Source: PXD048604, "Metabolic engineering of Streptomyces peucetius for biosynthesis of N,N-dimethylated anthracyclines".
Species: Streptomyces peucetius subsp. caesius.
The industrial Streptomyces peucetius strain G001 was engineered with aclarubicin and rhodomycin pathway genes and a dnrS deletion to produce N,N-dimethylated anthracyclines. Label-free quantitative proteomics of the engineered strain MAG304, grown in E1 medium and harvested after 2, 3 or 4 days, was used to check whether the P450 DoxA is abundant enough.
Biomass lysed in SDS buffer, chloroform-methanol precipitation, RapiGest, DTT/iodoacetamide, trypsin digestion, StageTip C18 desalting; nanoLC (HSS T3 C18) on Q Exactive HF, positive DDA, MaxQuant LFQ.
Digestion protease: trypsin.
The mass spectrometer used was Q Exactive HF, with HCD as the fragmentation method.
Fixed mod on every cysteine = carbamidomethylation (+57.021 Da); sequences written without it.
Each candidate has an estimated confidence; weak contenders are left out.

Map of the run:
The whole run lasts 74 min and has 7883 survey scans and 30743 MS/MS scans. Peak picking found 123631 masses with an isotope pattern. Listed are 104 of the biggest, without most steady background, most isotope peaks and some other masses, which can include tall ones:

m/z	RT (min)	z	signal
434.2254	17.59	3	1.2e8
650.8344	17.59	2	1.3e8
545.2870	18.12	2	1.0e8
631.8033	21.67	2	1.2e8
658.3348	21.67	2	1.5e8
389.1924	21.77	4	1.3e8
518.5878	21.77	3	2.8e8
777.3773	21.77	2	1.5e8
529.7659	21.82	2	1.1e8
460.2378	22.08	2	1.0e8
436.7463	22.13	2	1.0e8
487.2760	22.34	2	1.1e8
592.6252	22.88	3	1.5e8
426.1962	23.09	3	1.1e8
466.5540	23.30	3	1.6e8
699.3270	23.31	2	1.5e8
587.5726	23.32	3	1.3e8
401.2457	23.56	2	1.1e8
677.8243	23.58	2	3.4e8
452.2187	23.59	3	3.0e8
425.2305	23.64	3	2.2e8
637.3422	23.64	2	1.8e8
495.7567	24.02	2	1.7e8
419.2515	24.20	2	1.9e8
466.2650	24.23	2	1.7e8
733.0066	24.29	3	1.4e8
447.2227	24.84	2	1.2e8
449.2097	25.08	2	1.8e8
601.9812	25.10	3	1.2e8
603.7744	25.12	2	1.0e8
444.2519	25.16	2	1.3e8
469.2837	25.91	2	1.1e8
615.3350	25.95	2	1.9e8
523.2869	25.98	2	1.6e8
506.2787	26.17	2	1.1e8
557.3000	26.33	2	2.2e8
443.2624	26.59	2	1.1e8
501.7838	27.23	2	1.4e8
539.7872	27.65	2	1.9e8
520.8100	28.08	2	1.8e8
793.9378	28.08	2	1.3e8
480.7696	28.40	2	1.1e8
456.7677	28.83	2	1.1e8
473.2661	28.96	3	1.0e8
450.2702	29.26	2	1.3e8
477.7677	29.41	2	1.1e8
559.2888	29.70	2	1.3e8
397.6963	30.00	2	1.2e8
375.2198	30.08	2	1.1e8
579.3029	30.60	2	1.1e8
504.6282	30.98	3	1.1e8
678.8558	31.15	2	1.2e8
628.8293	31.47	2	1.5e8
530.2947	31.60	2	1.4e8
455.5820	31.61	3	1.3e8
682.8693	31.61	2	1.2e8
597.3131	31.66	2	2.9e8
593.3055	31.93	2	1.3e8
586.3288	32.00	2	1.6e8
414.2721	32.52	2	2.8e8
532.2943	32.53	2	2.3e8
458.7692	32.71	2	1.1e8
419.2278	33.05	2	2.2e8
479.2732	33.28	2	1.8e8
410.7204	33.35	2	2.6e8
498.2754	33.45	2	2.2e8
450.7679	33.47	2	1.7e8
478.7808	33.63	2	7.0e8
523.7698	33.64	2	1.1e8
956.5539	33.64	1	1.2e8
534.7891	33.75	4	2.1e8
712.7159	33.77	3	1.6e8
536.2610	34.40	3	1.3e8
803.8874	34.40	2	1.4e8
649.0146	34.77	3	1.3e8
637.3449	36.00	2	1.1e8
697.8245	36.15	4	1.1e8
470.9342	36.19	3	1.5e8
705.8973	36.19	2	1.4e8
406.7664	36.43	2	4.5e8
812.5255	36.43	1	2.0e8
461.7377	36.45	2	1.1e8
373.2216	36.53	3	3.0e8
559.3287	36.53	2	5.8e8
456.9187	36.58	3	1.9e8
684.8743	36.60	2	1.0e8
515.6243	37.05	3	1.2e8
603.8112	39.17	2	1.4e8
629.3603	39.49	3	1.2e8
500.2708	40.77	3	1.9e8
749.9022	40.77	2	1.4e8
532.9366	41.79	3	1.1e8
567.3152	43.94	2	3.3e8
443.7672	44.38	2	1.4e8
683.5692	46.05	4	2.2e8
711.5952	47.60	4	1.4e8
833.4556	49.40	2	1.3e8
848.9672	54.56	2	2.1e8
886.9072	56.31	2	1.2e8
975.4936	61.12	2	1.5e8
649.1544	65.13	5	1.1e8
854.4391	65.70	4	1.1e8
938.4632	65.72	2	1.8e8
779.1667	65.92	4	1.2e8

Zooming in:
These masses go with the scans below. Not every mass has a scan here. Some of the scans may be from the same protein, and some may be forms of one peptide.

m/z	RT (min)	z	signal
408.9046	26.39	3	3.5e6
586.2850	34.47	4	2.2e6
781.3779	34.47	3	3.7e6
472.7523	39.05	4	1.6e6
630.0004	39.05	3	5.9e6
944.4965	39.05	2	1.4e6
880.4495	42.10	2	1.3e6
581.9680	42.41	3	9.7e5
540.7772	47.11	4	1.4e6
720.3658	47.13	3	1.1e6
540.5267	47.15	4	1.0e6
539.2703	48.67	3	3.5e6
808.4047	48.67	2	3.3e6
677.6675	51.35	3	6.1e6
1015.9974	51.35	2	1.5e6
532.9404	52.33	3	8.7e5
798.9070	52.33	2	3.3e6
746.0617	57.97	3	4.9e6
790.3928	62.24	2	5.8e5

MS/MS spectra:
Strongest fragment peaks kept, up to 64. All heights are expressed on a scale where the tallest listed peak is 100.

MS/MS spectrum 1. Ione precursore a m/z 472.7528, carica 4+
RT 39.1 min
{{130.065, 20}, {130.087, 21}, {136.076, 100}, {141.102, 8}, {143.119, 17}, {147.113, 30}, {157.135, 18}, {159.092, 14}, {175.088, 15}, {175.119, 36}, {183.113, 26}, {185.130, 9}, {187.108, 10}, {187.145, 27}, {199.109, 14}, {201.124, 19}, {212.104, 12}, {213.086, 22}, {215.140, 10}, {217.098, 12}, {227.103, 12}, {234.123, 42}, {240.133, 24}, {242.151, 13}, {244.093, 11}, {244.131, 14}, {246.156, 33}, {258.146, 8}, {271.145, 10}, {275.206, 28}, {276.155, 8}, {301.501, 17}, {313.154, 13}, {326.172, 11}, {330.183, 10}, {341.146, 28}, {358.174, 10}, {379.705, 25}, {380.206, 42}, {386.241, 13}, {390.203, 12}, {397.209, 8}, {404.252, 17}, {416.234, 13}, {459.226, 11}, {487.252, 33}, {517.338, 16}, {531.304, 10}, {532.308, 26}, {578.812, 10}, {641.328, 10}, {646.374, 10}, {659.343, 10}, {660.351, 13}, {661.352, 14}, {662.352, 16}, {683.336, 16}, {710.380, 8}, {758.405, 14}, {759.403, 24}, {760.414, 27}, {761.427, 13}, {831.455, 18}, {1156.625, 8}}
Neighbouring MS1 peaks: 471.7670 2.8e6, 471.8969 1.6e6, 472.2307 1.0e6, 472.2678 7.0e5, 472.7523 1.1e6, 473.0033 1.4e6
Explained peaks: 234.12: a2, 147.11: y1, 275.21: y2, 760.41: y6, 130.09: y1-NH3, 831.46: y7, 404.25: y3, 517.34: y4, 386.24: y3-H2O, 416.23: y7++, 326.17: int PDL, 646.37: y5, 358.17: b3-NH3, 578.81: y10++, 397.21: int PDLA, 1156.63: y10
Candidates, best first:
* NFLKDNPDLANEIEKK (confidence 99%)
Source protein: Protein RecA (recA, A0ABY6IDK2)

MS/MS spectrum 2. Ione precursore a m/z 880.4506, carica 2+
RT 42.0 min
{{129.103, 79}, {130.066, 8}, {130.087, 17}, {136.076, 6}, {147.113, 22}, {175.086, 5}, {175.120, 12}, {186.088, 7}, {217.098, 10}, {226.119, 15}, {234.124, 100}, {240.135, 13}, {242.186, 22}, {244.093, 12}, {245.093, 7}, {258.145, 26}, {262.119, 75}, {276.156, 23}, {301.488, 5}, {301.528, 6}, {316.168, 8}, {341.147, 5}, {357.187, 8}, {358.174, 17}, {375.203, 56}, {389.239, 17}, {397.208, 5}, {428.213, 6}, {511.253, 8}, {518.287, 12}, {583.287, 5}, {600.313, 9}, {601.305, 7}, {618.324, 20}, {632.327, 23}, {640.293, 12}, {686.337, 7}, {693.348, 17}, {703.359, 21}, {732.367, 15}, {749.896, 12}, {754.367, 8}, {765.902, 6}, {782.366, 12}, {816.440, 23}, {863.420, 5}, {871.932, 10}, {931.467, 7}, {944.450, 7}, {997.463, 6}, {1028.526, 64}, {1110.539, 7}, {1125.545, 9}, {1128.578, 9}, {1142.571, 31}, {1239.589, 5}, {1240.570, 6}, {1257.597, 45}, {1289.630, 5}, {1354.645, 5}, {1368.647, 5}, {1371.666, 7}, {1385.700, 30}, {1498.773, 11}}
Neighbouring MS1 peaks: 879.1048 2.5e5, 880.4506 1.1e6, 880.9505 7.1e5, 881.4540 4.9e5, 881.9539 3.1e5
Relative to scan 1, this peptide measures about 128.10 Da lighter. Shared peaks include that scan's y1. Moved by the same mass: that scan's y3 to 276.16 (y2 here), y4 to 389.24 (y3 here), y5 to 518.29 (y4 here), y6 to 632.33 (y5 here), y7 to 703.36 (y6 here).
Explained peaks: 234.12: a2, 129.10: y1-H2O, 262.12: b2, 1028.53: y9, 375.20: b3, 1257.60: y11, 1142.57: y10, 1385.70: y12, 258.15: y2-H2O, 816.44: y7, 632.33: y5, 276.16: y2, 242.19: int LK, 147.11: y1, 703.36: y6, 618.32: b5, 130.09: y1-NH3, 389.24: y3, 358.17: b3-NH3, 693.35: y12++, 732.37: b6, 244.09: int NE, 518.29: y4, 749.90: y13++, 640.29: int PDLANE, 1498.77: y13, 871.93: precursor-NH3++, 600.31: b5-H2O, 1125.55: y10-NH3, 1128.58: b10, 511.25: int PDLAN, 357.19: b3-H2O, 1371.67: b12, 944.45: b8, 245.09: b2-NH3, 601.31: b5-NH3, 686.34: b12++, 931.47: y8, 186.09: int AN, 1240.57: y11-NH3, 428.21: int LANE, 397.21: int PDLA, 1368.65: y12-NH3, 1239.59: y11-H2O, 1354.65: b12-NH3
Candidates, best first:
* NFLKDNPDLANEIEK (confidence 99%)
Source protein: Protein RecA (recA, A0ABY6IDK2)

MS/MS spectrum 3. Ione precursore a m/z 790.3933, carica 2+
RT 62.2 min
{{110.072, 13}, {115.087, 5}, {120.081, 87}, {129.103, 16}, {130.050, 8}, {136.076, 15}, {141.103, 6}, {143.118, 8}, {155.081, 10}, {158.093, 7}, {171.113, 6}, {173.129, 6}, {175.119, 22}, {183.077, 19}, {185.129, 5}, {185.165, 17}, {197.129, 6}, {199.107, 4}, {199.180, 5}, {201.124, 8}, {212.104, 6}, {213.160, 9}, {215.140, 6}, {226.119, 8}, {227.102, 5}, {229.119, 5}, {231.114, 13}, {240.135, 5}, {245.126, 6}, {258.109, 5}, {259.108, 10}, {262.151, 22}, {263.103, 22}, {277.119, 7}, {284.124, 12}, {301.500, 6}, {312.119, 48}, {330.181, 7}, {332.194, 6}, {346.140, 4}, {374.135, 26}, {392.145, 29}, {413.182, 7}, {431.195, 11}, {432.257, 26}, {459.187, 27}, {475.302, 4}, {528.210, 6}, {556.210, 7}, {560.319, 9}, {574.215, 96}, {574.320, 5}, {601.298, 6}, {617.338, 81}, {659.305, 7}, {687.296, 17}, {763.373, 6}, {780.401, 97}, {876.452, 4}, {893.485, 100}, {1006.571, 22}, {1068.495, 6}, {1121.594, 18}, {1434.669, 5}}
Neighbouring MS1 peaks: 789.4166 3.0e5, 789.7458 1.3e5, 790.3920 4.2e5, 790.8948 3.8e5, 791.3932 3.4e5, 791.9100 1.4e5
Explained peaks: 893.49: y8, 780.40: y7, 574.22: b5, 120.08: F immonium, 617.34: y6, 312.12: b3, 392.15: int EFD, 459.19: b4, 374.14: int EFD-H2O, 432.26: y4, 175.12: y1, 262.15: y2, 263.10: int FD, 1006.57: y9, 183.08: b2, 1121.59: y10, 687.30: b6, 136.08: Y immonium, 284.12: a3, 431.20: a4, 155.08: a2, 259.11: int EF-H2O, 560.32: y5, 201.12: int IS, 143.12: int GI-CO, 277.12: int EF, 659.31: a6, 158.09: y1-NH3, 556.21: b5-H2O, 763.37: y7-NH3, 245.13: y2-NH3, 173.13: int IS-CO, 171.11: int GI, 229.12: int DI, 876.45: y8-NH3
Candidates, best first:
* [Gln->pyro-Glu]-QAEFDILYGQGISR (confidence 99%)
Source protein: Protein RecA (recA, A0ABY6IDK2)

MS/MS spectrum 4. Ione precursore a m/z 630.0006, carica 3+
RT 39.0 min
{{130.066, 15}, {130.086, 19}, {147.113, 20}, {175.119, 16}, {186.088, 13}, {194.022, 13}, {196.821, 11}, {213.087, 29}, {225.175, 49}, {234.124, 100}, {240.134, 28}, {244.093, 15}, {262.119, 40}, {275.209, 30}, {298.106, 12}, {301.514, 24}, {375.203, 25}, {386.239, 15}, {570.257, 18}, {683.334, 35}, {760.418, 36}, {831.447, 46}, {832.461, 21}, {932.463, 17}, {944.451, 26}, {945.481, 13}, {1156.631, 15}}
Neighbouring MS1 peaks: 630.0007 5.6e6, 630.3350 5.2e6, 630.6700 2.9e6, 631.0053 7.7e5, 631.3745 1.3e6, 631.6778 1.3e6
Same neutral mass as scan 1, in a different charge state and at about the same time. Recurring here: scan 1's y1, y2, y6, y7 and y10.
Explained peaks: 234.12: a2, 831.45: y7, 262.12: b2, 760.42: y6, 275.21: y2, 213.09: int PD, 944.45: b8, 375.20: b3, 147.11: y1, 130.09: y1-NH3, 244.09: int NE, 1156.63: y10, 386.24: y3-H2O, 186.09: int AN
Candidates, best first:
* NFLKDNPDLANEIEKK (confidence 99%)
Source protein: Protein RecA (recA, A0ABY6IDK2)

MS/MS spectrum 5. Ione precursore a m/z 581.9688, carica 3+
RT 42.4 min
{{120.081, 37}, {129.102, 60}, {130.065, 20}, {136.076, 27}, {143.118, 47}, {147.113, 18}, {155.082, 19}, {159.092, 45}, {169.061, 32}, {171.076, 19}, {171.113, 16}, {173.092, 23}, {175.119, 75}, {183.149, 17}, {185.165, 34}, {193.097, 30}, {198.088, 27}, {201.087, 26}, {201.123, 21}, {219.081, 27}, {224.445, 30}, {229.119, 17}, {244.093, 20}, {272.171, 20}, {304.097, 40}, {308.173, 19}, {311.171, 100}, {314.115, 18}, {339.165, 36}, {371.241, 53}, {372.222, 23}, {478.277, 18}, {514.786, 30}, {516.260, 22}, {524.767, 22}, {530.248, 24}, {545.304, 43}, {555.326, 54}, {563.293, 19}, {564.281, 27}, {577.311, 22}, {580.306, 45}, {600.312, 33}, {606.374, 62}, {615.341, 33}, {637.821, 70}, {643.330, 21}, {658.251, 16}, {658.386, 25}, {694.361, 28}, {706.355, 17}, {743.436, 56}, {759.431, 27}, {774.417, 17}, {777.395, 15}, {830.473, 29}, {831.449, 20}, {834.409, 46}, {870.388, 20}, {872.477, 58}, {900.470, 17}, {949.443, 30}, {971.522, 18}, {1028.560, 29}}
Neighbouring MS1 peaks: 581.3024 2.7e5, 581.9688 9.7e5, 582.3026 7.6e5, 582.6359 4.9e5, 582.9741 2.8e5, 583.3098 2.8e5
Explained peaks: 637.82: y11++, 606.37: y5, 129.10: y1-H2O, 872.48: y7, 743.44: y6, 580.31: y10++, 304.10: int DMG, 120.08: F immonium, 339.17: b4-H2O, 169.06: b2-H2O, 514.79: y9++, 1028.56: y9, 694.36: y12++, 372.22: y6++, 244.09: b3, 147.11: y1
Candidates, best first:
* EGGLIDMGVEHGFVRK (confidence 99%)
Source protein: Protein RecA (recA, A0ABY6IDK2)

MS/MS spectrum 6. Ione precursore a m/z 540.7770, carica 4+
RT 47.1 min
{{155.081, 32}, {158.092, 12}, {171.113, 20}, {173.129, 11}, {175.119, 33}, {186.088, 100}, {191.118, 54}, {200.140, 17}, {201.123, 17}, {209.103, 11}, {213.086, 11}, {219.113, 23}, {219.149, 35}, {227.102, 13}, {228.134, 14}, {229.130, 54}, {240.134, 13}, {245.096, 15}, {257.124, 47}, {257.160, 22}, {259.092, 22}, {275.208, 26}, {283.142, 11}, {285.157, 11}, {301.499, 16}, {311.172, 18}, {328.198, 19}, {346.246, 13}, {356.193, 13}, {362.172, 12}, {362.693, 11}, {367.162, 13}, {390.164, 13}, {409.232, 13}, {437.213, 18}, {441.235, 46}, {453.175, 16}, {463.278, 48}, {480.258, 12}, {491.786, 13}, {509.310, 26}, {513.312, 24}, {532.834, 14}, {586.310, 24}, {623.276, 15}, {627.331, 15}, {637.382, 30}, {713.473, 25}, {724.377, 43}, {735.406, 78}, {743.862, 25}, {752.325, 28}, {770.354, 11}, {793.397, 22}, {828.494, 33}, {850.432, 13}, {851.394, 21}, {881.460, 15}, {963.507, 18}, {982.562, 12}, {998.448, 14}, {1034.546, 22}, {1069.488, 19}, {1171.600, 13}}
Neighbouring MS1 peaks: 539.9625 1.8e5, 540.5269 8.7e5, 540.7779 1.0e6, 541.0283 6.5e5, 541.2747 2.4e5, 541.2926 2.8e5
Explained peaks: 186.09: b3, 735.41: y6, 229.13: a4, 257.12: b4, 509.31: y4, 275.21: y2, 743.86: y13++, 586.31: y10++, 1034.55: y9, 793.40: y14++, 328.20: a5, 963.51: y8, 437.21: int HALD, 453.18: int DAEH, 228.13: int GAV, 390.16: int PEY, 850.43: y7, 1171.60: y10, 356.19: b5, 346.25: y3, 158.09: a3, 362.17: int FVD, 285.16: int GGAV
Candidates, best first:
* AGGAVAFVDAEHALDPEYAKK at M+1 (confidence 99%)
Source protein: Protein RecA (recA, A0ABY6IDK2)

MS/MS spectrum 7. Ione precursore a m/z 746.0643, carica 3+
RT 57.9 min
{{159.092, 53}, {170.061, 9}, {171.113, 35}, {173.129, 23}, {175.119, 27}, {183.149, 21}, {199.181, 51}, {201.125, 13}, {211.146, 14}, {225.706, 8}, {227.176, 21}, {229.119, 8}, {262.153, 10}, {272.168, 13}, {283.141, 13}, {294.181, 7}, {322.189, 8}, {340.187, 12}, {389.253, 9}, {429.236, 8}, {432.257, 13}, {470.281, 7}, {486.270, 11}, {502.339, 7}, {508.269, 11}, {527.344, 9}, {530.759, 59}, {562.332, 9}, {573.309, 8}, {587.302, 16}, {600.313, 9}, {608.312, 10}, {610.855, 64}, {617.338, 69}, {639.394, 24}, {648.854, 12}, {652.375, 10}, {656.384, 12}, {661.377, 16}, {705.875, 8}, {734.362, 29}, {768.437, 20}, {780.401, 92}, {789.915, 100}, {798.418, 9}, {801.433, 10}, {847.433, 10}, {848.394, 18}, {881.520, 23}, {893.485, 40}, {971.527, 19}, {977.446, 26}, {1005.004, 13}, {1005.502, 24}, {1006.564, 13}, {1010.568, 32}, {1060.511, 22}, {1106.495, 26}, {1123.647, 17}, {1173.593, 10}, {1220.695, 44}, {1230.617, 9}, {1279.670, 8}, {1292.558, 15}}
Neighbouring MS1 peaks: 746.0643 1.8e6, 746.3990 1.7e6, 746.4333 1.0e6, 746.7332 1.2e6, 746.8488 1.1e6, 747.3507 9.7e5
Against scan 3, this peptide measures about 656.40 Da heavier. Recurring here: scan 3's y1, y2, y4, y6, y7, y8 and y9. Shifted by that mass: scan 3's b5 to 1230.62 (b11 here).
Explained peaks: 780.40: y7, 617.34: y6, 893.49: y8, 171.11: b2, 175.12: y1, 768.44: b7, 1006.56: y9, 432.26: y4, 262.15: y2, 600.31: y6-NH3, 1230.62: b11
Candidates, best first:
* VAPPFKQAEFDILYGQGISR (confidence 90%)
Source protein: Protein RecA (recA, A0ABY6IDK2)

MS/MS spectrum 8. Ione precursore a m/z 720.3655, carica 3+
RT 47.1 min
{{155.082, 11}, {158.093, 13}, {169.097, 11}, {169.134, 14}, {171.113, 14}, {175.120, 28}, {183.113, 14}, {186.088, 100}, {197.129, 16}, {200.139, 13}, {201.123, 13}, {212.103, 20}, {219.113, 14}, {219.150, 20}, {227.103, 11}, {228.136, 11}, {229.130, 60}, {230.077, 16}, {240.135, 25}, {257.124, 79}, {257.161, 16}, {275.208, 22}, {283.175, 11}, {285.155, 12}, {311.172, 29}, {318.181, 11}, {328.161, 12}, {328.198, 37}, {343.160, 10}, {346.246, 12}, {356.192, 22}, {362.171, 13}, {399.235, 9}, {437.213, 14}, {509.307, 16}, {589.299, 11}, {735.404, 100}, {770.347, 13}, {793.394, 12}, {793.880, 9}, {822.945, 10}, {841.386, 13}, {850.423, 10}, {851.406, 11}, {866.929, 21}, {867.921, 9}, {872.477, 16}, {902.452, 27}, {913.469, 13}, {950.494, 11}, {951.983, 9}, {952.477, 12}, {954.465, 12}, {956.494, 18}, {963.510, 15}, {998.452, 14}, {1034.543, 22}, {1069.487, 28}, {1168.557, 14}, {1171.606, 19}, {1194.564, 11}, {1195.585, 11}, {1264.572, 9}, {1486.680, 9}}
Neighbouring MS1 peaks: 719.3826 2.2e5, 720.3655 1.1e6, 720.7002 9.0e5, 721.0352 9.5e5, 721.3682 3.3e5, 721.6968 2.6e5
Explained peaks: 186.09: b3, 735.40: y6, 257.12: b4, 229.13: a4, 328.20: a5, 902.45: y16++, 275.21: y2, 356.19: b5, 1034.54: y9, 866.93: y15++, 1171.61: y10, 509.31: y4, 963.51: y8, 219.11: int AF, 437.21: int HALD, 171.11: int AV, 362.17: int FVD, 158.09: a3, 200.14: int AK, 285.16: int GGAV, 793.39: y14++, 952.48: y17++ iso1, 346.25: y3, 227.10: int PE, 228.14: int GAV, 589.30: int PEYAK, 318.18: int VAF, 850.42: y7, 951.98: y17++
Candidates, best first:
* AGGAVAFVDAEHALDPEYAKK (confidence 99%)
Source protein: Protein RecA (recA, A0ABY6IDK2)

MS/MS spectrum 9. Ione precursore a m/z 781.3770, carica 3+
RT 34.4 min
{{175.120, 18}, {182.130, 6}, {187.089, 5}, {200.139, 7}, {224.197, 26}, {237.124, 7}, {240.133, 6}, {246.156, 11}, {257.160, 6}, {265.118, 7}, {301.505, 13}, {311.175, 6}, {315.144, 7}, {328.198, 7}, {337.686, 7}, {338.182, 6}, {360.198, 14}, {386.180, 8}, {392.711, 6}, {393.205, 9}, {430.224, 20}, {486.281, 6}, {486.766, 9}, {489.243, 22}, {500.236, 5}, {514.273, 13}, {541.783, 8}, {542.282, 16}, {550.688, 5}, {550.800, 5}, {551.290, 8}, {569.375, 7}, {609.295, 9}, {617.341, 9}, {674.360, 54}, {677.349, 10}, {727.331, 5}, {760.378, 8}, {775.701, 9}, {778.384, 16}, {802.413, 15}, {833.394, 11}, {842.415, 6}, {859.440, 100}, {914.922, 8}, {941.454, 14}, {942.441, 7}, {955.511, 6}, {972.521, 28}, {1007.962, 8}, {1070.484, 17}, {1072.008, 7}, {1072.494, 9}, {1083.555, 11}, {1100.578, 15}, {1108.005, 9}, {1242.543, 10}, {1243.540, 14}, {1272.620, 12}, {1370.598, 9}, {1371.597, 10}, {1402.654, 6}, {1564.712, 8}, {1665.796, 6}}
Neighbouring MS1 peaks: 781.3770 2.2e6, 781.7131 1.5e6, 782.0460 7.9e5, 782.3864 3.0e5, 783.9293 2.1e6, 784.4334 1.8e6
Explained peaks: 859.44: y8, 674.36: y6, 972.52: y9, 489.24: y4, 430.22: y8++, 175.12: y1, 1070.48: b9, 542.28: y10-NH3++, 778.38: b7, 1100.58: y10, 802.41: y7, 360.20: y3, 941.45: b8, 1243.54: b11 iso1, 514.27: b5, 1272.62: y12, 1083.56: y10-NH3, 246.16: y2, 833.39: y15++, 1242.54: b11, 1371.60: b12 iso1, 677.35: b6, 775.70: precursor-NH3+++, 1370.60: b12, 393.21: y7-NH3++, 486.77: y9++, 617.34: y5, 386.18: int AGAW, 1564.71: y14, 760.38: b7-H2O, 914.92: y16++, 1007.96: y17++, 541.78: y10-H2O++, 337.69: y6++, 315.14: int GAW, 265.12: int YT, 1072.01: y19++, 237.12: int YT-CO, 200.14: b2, 328.20: b4, 182.13: b2-H2O, 955.51: y9-NH3, 240.13: b3-NH3, 392.71: y7-H2O++, 257.16: b3, 1665.80: y15, 311.18: b4-NH3, 486.28: a5, 842.42: y8-NH3, 550.80: y10++
Candidates, best first:
* KAGAWYTYEGDQLGQGKENAR (confidence 99%)
Source protein: Protein RecA (recA, A0ABY6IDK2)

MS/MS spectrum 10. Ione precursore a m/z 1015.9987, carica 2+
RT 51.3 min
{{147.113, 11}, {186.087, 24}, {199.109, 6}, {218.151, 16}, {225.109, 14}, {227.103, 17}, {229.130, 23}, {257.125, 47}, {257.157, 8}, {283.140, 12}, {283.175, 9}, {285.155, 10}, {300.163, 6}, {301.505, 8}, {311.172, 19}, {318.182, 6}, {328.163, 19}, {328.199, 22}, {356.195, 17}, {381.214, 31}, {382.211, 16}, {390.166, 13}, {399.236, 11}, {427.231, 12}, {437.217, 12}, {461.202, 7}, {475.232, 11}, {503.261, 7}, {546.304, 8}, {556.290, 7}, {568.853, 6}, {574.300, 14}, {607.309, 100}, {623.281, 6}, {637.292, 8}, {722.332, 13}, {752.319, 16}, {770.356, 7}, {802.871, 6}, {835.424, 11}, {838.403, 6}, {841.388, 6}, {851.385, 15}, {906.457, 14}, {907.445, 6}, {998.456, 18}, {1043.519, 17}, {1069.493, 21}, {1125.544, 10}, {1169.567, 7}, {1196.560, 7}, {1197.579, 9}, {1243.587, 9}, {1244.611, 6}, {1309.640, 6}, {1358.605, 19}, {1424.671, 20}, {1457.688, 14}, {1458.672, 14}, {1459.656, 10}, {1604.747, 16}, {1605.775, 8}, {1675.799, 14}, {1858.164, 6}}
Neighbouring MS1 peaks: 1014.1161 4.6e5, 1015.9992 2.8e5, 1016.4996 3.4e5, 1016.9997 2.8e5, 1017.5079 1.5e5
Compared with scan 8, this peptide measures about 128.09 Da lighter. Shared peaks include scan 8's b3, b4 and b5. Moved by the same mass: that scan's y2 to 147.11 (y1 here), y3 to 218.15 (y2 here), y4 to 381.21 (y3 here), y6 to 607.31 (y5 here), y7 to 722.33 (y6 here).
Explained peaks: 607.31: y5, 257.13: b4, 381.21: y3, 186.09: b3, 229.13: a4, 328.20: a5, 1424.67: b15, 1358.61: y12, 356.20: b5, 1043.52: y9, 227.10: int PE, 218.15: y2, 1604.75: y14, 574.30: b7, 1675.80: y15, 906.46: y8, 1457.69: y13, 390.17: int PEY, 722.33: y6, 437.22: int HALD, 427.23: b6, 835.42: y7, 147.11: y1, 399.24: a6, 285.16: int GGAV, 1125.54: b12, 1243.59: y11, 546.30: a7, 1196.56: b13, 461.20: int PEYA, 556.29: b7-H2O, 838.40: y15++, 1309.64: b14, 318.18: int VAF, 199.11: int PE-CO, 802.87: y14++
Candidates, best first:
* AGGAVAFVDAEHALDPEYAK (confidence 99%)
Source protein: Protein RecA (recA, A0ABY6IDK2)

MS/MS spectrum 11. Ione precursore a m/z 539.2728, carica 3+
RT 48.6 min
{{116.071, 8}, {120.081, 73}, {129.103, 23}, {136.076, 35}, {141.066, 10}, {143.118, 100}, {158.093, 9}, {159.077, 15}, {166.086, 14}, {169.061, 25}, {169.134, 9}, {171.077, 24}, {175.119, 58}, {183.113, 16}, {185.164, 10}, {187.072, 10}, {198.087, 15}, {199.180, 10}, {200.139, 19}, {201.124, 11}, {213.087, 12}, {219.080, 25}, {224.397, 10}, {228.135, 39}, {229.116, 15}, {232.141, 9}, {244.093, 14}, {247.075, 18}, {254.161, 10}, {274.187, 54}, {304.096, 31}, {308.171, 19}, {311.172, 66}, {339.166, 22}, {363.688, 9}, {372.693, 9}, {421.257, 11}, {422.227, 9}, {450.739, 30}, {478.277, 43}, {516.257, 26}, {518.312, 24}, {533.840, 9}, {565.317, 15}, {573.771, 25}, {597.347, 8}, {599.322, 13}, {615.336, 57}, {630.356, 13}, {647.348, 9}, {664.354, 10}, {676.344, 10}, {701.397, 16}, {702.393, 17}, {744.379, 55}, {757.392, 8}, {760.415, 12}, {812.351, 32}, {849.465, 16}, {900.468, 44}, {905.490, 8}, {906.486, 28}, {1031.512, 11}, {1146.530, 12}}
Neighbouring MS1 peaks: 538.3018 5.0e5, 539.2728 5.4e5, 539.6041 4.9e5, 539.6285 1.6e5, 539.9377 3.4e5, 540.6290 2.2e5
Compared with scan 5, the neutral mass is about 128.09 Da lighter. Shared peaks include scan 5's b3. Moved by the same mass, divided by the ion's charge: that scan's y5 to 478.28 (y4 here), y6 to 615.34 (y5 here), y6++ to 308.17 (y5++ here), y7 to 744.38 (y6 here), y9 to 900.47 (y8 here).
Explained peaks: 120.08: F immonium, 175.12: y1, 615.34: y5, 744.38: y6, 274.19: y2, 900.47: y8, 478.28: y4, 228.14: int GGL, 304.10: int DMG, 450.74: y8++, 516.26: y9++, 169.06: b2-H2O, 573.77: y10++, 219.08: int DM-CO, 339.17: b4-H2O, 308.17: y5++, 247.08: int DM, 159.08: a2, 244.09: b3, 1146.53: y10, 1031.51: y9, 421.26: y3, 187.07: b2, 158.09: y1-NH3, 422.23: y7++, 372.69: y6++, 363.69: y6-H2O++
Candidates, best first:
* EGGLIDMGVEHGFVR (confidence 90%)
Source protein: Protein RecA (recA, A0ABY6IDK2)

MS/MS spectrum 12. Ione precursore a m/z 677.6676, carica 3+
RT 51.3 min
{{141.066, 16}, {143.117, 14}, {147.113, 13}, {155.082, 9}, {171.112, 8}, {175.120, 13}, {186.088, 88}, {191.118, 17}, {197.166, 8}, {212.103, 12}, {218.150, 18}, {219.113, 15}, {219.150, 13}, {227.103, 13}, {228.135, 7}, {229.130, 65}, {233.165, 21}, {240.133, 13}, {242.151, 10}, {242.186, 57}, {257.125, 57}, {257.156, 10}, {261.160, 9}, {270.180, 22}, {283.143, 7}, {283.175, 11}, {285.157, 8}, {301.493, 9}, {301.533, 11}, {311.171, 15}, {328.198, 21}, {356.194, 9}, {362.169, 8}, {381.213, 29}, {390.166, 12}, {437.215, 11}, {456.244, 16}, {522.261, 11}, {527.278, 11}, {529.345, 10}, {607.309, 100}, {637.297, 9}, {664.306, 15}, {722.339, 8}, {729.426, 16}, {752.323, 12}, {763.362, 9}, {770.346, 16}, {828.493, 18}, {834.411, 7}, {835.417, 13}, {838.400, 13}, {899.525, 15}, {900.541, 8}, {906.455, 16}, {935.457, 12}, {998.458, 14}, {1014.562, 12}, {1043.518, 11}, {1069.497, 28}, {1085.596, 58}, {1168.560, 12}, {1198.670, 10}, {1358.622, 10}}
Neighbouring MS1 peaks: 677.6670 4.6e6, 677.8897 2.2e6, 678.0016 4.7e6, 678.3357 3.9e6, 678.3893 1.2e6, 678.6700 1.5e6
Same neutral mass as scan 10, at another charge and at about the same time. Shared peaks include scan 10's y3, y5, y6, y7, y8, y9, y12 and y15++.
Explained peaks: 607.31: y5, 186.09: b3, 229.13: a4, 257.13: b4, 381.21: y3, 328.20: a5, 218.15: y2, 906.46: y8, 147.11: y1, 835.42: y7, 838.40: y15++, 390.17: int PEY, 1043.52: y9, 437.22: int HALD, 522.26: y9++, 1358.62: y12, 242.15: int AVA, 356.19: b5, 362.17: int FVD, 722.34: y6, 285.16: int GGAV, 228.14: int GAV
Candidates, best first:
* AGGAVAFVDAEHALDPEYAK (confidence 99%)
Source protein: Protein RecA (recA, A0ABY6IDK2)

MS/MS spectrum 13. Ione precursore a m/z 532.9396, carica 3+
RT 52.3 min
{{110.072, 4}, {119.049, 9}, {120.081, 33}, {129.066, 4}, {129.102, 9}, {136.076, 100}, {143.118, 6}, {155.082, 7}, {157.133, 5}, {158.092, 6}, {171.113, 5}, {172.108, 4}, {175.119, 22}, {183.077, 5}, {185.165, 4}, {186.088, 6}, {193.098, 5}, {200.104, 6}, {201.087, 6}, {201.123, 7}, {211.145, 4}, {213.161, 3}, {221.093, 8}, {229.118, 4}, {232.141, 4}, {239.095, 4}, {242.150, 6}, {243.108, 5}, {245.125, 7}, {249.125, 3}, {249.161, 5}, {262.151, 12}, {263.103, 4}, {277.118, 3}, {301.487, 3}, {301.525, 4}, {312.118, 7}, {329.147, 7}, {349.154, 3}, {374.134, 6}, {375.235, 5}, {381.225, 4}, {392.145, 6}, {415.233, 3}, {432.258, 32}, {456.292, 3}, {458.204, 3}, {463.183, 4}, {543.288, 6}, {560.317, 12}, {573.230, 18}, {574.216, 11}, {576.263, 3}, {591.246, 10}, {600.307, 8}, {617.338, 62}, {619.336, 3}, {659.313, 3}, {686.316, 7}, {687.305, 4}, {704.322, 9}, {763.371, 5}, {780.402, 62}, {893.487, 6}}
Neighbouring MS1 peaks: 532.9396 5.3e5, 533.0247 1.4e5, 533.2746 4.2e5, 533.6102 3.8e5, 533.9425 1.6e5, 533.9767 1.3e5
Relative to scan 3, the neutral mass is about 17.02 Da heavier. The peaks in common include that scan's y1, y2, y4, y5, y6, y7 and y8. Moved by the same mass: scan 3's b2 to 200.10, b3 to 329.15, b5 to 591.25, b6 to 704.32.
Explained peaks: 136.08: Y immonium, 780.40: y7, 617.34: y6, 120.08: F immonium, 432.26: y4, 175.12: y1, 573.23: b5-H2O, 262.15: y2, 560.32: y5, 574.22: b5-NH3, 591.25: b5, 704.32: b6, 221.09: int YG, 600.31: y6-NH3, 686.32: b6-H2O, 312.12: b3-NH3, 201.12: int IS, 329.15: b3, 245.13: y2-NH3, 158.09: y1-NH3, 543.29: y5-NH3, 186.09: int GQ, 392.15: int EFD, 201.09: int AE, 143.12: int GI-CO, 893.49: y8, 200.10: b2, 374.13: int EFD-H2O, 183.08: b2-NH3, 171.11: int GI, 375.24: y3, 243.11: int GQG, 193.10: int YG-CO, 763.37: y7-NH3, 263.10: int FD, 463.18: int AEFD, 687.31: b6-NH3, 229.12: int DI, 172.11: a2, 349.15: int YGQ, 458.20: b4-H2O, 249.13: int EF-CO, 277.12: int EF, 415.23: y4-NH3
Candidates, best first:
* QAEFDILYGQGISR (confidence 99%)
Source protein: Protein RecA (recA, A0ABY6IDK2)

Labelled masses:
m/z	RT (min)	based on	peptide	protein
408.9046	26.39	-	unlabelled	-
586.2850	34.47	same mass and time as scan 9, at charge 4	KAGAWYTYEGDQLGQGKENAR	recA
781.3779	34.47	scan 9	KAGAWYTYEGDQLGQGKENAR	recA
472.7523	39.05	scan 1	NFLKDNPDLANEIEKK	recA
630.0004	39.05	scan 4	NFLKDNPDLANEIEKK	recA
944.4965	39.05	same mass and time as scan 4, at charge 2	NFLKDNPDLANEIEKK	recA
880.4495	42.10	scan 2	NFLKDNPDLANEIEK	recA
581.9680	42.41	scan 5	EGGLIDMGVEHGFVRK	recA
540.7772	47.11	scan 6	AGGAVAFVDAEHALDPEYAKK at M+1	recA
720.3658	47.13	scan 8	AGGAVAFVDAEHALDPEYAKK	recA
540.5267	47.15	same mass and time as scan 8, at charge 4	AGGAVAFVDAEHALDPEYAKK	recA
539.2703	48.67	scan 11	EGGLIDMGVEHGFVR	recA
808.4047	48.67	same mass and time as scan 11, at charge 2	EGGLIDMGVEHGFVR	recA
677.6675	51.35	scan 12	AGGAVAFVDAEHALDPEYAK	recA
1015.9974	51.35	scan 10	AGGAVAFVDAEHALDPEYAK	recA
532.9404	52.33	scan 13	QAEFDILYGQGISR	recA
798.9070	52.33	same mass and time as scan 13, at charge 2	QAEFDILYGQGISR	recA
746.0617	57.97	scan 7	VAPPFKQAEFDILYGQGISR	recA
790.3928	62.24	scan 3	[Gln->pyro-Glu]-QAEFDILYGQGISR	recA

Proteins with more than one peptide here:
- Scans 1, 2, 3, 4, 5, 6, 7, 8, 9, 10, 11, 12 and 13: 9 peptides of Protein RecA (recA, A0ABY6IDK2). These scans cover residues 86-106 and 251-322 of its 374 residues.